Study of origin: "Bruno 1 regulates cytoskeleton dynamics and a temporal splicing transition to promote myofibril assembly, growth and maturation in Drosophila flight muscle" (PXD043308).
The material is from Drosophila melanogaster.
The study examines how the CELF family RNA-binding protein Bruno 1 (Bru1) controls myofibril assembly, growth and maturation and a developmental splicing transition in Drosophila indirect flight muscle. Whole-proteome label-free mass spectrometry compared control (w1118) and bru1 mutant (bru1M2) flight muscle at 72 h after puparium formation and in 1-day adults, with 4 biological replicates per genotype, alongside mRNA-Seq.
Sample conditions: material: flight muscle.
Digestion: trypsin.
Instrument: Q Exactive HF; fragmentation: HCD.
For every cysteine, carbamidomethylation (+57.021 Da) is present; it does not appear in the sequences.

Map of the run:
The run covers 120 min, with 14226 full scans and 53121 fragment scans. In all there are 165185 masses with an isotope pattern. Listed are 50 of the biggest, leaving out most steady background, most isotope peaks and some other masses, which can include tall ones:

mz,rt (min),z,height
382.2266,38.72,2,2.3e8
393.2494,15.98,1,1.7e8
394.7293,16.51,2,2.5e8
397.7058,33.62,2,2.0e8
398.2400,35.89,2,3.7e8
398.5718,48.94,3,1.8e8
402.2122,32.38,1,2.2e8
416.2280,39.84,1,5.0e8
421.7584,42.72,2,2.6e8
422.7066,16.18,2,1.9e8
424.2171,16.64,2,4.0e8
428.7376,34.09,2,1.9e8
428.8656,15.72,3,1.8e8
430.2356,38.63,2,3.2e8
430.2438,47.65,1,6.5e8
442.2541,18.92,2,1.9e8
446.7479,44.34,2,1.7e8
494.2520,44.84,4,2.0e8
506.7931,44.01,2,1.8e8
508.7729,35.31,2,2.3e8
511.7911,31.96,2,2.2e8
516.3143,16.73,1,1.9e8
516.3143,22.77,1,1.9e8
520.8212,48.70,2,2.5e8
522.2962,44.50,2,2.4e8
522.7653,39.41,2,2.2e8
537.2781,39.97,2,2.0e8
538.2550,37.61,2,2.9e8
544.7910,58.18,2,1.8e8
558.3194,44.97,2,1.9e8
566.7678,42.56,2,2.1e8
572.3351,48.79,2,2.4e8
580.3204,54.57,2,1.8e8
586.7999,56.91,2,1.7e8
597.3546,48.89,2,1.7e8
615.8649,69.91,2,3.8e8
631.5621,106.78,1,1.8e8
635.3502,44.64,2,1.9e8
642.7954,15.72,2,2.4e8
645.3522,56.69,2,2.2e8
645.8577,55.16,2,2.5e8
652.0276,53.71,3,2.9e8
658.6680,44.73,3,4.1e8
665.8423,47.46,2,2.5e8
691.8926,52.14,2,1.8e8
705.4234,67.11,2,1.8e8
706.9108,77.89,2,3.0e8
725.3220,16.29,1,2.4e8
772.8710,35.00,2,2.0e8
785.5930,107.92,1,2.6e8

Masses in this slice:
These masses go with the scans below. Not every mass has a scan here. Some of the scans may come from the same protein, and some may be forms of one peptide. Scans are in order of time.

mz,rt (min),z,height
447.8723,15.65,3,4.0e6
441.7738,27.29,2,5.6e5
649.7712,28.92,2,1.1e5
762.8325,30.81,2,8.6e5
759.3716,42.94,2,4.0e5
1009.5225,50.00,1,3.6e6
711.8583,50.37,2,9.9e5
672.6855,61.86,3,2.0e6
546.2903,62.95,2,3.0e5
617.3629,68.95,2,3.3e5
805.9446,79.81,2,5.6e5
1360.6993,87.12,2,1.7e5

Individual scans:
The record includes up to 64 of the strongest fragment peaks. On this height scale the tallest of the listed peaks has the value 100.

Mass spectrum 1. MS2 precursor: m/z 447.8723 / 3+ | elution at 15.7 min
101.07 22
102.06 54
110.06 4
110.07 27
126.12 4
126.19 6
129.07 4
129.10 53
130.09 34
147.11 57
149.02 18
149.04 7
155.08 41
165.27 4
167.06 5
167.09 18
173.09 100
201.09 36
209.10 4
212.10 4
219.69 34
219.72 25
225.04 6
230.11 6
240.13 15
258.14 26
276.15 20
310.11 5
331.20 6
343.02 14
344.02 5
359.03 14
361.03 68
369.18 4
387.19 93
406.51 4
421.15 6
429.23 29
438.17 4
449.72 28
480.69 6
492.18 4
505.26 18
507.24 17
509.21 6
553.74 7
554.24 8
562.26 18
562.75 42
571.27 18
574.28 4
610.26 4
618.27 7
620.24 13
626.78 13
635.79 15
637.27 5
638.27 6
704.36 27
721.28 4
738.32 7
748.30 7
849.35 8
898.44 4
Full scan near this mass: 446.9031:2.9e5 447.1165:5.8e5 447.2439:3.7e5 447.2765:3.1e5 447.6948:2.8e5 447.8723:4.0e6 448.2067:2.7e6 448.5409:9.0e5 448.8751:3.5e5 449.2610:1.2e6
Shortlist: unknown

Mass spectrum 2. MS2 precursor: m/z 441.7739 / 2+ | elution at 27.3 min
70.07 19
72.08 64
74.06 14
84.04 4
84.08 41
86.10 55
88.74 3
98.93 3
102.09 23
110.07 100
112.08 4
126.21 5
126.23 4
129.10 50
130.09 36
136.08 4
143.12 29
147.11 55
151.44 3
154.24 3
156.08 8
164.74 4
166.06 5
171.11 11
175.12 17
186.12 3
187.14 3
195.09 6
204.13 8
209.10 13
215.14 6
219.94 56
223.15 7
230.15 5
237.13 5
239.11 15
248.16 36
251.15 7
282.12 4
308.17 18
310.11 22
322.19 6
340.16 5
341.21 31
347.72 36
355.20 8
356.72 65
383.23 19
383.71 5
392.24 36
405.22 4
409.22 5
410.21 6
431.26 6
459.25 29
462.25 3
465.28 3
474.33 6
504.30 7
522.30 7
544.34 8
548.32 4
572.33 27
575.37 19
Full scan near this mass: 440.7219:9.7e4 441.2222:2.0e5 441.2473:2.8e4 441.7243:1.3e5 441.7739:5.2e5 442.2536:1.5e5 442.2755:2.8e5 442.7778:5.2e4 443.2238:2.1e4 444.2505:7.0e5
Shortlist:
* VAHTLITK, 99%
Protein: LD34211p (Ykt6, Q9W3M8)
Labelled peaks: 110.07 -> H immonium; 356.72 -> y6^2; 72.08 -> V immonium; 86.10 -> L/I immonium; 147.11 -> y1; 129.10 -> y1-H2O; 84.08 -> K-NH3 immonium; 347.72 -> y6-H2O^2; 392.24 -> y7^2; 130.09 -> y1-NH3; 248.16 -> y2; 143.12 -> a2; 575.37 -> y5; 383.23 -> y7-H2O^2; 308.17 -> b3; 239.11 -> internal-HT; 74.06 -> T immonium; 209.10 -> internal-AH; 171.11 -> b2; 522.30 -> b5; 504.30 -> b5-H2O; 474.33 -> y4; 215.14 -> internal-TL; 409.22 -> b4; 230.15 -> y2-H2O; 465.28 -> internal-HTLI; 187.14 -> internal-TL-CO

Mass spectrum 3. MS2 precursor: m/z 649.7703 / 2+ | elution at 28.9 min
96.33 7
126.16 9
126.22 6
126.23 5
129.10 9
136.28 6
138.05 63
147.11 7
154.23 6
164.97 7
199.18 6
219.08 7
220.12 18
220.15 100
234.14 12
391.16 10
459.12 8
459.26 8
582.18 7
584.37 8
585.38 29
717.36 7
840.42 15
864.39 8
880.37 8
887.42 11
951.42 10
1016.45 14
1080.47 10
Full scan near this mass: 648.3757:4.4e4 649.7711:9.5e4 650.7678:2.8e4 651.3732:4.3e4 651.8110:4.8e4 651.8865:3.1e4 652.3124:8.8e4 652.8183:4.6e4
Shortlist:
* AM[Oxidation]ESM[Oxidation]IDNEAR, 90%
Protein: EG:100G10.7 protein (Spg7, O76867)
Labelled peaks: 1080.47 -> y9; 951.42 -> y8; 864.39 -> y7; 582.18 -> b5; 717.36 -> y6; 219.08 -> b2

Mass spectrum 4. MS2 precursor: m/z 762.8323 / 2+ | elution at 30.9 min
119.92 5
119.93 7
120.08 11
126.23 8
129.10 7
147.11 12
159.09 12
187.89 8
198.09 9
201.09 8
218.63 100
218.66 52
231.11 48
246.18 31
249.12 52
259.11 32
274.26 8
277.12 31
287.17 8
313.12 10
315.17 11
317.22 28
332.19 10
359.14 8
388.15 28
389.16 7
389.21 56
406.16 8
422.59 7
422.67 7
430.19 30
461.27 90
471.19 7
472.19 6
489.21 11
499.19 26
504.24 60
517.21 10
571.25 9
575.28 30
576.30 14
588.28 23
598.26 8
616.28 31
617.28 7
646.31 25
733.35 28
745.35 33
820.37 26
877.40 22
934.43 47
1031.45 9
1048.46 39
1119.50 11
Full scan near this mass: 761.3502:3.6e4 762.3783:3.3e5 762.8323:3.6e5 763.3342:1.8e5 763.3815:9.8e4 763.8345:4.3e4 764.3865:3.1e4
Shortlist:
* EFEANGGSSAAN[Deamidated]GGGAK, 99%
Protein: High mobility group protein D (HmgD, Q05783)
Labelled peaks: 504.24 -> y6; 389.21 -> y5; 249.12 -> a2; 934.43 -> y12; 1048.46 -> y13; 259.11 -> b2-H2O; 277.12 -> b2; 430.19 -> y11-H2O^2; 575.28 -> y7; 388.15 -> b3-H2O; 733.35 -> y9; 820.37 -> y10; 646.31 -> y8; 877.40 -> y11; 147.11 -> y1; 1119.50 -> y14; 315.17 -> y4-NH3; 120.08 -> F immonium; 332.19 -> y4; 1031.45 -> y13-NH3; 201.09 -> internal-EA; 406.16 -> b3; 129.10 -> y1-H2O

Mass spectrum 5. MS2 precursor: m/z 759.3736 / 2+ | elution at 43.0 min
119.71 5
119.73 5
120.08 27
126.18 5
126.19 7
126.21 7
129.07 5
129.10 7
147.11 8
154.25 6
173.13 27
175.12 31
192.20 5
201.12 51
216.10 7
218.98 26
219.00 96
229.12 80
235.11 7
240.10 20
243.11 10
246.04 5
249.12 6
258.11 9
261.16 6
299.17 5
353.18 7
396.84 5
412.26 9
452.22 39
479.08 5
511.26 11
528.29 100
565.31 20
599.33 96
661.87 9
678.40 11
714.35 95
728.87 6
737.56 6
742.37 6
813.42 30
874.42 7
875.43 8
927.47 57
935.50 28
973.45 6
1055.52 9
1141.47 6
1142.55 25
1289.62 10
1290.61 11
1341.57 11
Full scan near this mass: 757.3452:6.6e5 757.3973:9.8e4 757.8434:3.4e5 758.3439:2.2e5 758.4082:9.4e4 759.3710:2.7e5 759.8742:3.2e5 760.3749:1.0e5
Shortlist:
* VEFSQNVDAPQQR, 99%
Protein: Diamond (dind, E2QCZ3)
Labelled peaks: 528.29 -> y4; 599.33 -> y5; 714.35 -> y6; 229.12 -> b2; 927.47 -> y8; 201.12 -> a2; 175.12 -> y1; 813.42 -> y7; 120.08 -> F immonium; 1142.55 -> y10; 511.26 -> y4-NH3; 243.11 -> internal-QN; 1289.62 -> y11; 1055.52 -> y9; 216.10 -> internal-SQ; 235.11 -> internal-FS

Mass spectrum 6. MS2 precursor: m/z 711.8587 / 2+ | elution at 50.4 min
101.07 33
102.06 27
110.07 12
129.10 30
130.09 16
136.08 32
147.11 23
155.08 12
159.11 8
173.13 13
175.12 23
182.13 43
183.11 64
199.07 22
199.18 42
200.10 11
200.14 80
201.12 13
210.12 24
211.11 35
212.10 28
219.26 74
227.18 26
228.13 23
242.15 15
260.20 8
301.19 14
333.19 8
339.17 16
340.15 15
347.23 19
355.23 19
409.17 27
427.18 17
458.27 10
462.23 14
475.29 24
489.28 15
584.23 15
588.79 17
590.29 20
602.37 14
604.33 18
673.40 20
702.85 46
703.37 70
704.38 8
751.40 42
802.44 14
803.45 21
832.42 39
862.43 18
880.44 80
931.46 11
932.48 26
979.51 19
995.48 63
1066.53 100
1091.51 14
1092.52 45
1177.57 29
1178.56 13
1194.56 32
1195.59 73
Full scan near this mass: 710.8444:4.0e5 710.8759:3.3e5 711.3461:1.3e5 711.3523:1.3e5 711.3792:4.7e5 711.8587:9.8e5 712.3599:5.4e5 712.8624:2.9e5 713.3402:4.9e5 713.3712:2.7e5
Shortlist:
* QVESVEFEQSLK, 99%
Protein: EG:100G10.7 protein (Spg7, O76867)
Labelled peaks: 1066.53 -> y9; 880.44 -> y7; 200.14 -> a2; 1195.59 -> y10; 183.11 -> internal-SL-H2O; 702.85 -> precursor-H2O^2; 751.40 -> y6; 211.11 -> b2-NH3; 101.07 -> a1; 129.10 -> y1-H2O; 1177.57 -> y10-H2O; 102.06 -> E immonium; 475.29 -> y4; 210.12 -> b2-H2O; 228.13 -> b2; 147.11 -> y1; 347.23 -> y3; 979.51 -> y8; 862.43 -> y7-H2O; 604.33 -> y5; 427.18 -> b4-NH3; 130.09 -> y1-NH3; 339.17 -> b3-H2O; 340.15 -> b3-NH3; 1178.56 -> y10-NH3; 201.12 -> internal-SL; 173.13 -> internal-SL-CO; 260.20 -> y2

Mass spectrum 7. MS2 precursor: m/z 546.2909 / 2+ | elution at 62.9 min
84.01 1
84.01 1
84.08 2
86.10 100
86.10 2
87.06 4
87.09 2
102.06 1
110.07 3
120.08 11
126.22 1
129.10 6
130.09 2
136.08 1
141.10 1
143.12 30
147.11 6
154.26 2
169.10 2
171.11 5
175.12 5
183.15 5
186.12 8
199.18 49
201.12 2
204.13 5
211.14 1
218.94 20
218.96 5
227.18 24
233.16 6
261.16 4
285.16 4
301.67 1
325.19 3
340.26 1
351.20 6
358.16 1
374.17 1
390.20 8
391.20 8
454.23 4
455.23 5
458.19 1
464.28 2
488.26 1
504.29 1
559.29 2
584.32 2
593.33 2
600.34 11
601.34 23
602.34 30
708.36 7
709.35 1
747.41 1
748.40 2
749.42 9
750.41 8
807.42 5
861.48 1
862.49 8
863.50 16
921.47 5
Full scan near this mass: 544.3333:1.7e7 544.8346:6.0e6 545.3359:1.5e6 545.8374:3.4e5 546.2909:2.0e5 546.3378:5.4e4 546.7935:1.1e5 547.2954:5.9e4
Shortlist:
* GINVDELFGK, 99%
Protein: Diamond (dind, E2QCZ3)
Labelled peaks: 86.10 -> L/I immonium; 143.12 -> a2; 120.08 -> F immonium; 186.12 -> y2-H2O; 708.36 -> y6; 351.20 -> y3; 147.11 -> y1; 129.10 -> y1-H2O; 171.11 -> b2; 921.47 -> y8; 204.13 -> y2; 807.42 -> y7; 285.16 -> b3; 87.06 -> N immonium; 84.08 -> K-NH3 immonium; 130.09 -> y1-NH3; 593.33 -> y5; 464.28 -> y4; 458.19 -> internal-NVDE; 102.06 -> E immonium; 358.16 -> internal-DEL

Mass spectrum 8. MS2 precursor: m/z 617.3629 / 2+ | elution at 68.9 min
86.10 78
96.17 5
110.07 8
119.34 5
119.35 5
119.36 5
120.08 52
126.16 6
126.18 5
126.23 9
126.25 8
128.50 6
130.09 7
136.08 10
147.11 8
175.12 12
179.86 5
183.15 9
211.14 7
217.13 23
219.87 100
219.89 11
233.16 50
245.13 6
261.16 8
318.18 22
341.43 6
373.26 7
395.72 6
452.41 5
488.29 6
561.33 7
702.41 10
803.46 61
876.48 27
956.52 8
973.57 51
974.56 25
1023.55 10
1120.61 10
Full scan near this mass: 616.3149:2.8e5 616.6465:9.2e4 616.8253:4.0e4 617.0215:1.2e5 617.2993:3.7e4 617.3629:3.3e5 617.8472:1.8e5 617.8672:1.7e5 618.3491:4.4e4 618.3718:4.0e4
Shortlist:
* LFGITTLDVVR, 99%
Protein: Malate dehydrogenase (CG10748-RA, B5RJP8)
Labelled peaks: 86.10 -> L/I immonium; 803.46 -> y7; 120.08 -> F immonium; 973.57 -> y9; 233.16 -> a2; 318.18 -> b3; 175.12 -> y1; 702.41 -> y6; 261.16 -> b2; 373.26 -> y3; 488.29 -> y4

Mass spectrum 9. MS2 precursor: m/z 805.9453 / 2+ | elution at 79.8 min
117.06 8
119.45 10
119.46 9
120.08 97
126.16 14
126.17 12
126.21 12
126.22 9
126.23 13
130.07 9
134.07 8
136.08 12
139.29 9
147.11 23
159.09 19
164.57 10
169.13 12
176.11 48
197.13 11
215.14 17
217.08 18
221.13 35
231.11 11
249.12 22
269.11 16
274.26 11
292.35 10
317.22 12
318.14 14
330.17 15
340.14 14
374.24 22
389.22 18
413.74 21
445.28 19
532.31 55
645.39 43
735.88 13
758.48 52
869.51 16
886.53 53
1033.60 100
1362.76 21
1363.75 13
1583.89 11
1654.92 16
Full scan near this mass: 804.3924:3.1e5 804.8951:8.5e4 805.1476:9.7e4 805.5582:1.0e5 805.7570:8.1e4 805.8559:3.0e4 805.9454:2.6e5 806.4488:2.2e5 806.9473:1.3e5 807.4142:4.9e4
Shortlist:
* FTSELFQLLSAGGLK, 99%
Protein: SD11922p (Spn55B, Q7JV69)
Labelled peaks: 1033.60 -> y10; 120.08 -> F immonium; 532.31 -> y6; 886.53 -> y9; 758.48 -> y8; 645.39 -> y7; 221.13 -> a2; 147.11 -> y1; 374.24 -> y4; 249.12 -> b2; 1362.76 -> y13; 445.28 -> y5; 217.08 -> internal-SE; 389.22 -> internal-LFQ; 869.51 -> y9-NH3; 330.17 -> internal-SEL; 318.14 -> b3-H2O; 317.22 -> y3; 231.11 -> b2-H2O

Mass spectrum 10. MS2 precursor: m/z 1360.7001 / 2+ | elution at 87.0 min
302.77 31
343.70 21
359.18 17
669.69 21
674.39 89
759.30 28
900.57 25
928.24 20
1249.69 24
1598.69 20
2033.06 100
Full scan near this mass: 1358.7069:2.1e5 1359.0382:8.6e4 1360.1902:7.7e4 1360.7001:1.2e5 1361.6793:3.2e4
Shortlist:
* VSADQWPNGTEATISFDLLPAFLAR picked at isotope +1, 60%
Protein: LD34211p (Ykt6, Q9W3M8), if the peptide is right
Labelled peaks: 2033.06 -> y19; 674.39 -> y6; 900.57 -> y8; 1249.69 -> y11

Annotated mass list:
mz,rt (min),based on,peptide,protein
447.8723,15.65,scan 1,no label,-
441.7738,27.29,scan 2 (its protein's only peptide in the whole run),VAHTLITK,Ykt6 (rests on one peptide)
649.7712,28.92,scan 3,AM[Oxidation]ESM[Oxidation]IDNEAR,Spg7
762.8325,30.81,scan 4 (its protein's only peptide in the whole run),EFEANGGSSAAN[Deamidated]GGGAK,HmgD (rests on one peptide)
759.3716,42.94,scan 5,VEFSQNVDAPQQR,dind
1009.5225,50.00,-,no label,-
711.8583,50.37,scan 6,QVESVEFEQSLK,Spg7
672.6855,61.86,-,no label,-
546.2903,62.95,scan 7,GINVDELFGK,dind
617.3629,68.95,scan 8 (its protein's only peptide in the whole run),LFGITTLDVVR,Malate dehydrogenase (B5RJP8) (rests on one peptide)
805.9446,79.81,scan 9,FTSELFQLLSAGGLK,Spn55B
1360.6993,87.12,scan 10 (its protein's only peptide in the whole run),VSADQWPNGTEATISFDLLPAFLAR picked at isotope +1 (uncertain),"Ykt6, if the peptide is right (rests on one peptide)"

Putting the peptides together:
- Scans 3 and 6: 2 peptides of EG:100G10.7 protein (Spg7, O76867). These scans cover residues 733-743 and 797-808 of its 819 residues.
- Scans 5 and 7: 2 peptides of Diamond (dind, E2QCZ3). These scans cover residues 412-424 and 497-506 of its 592 residues.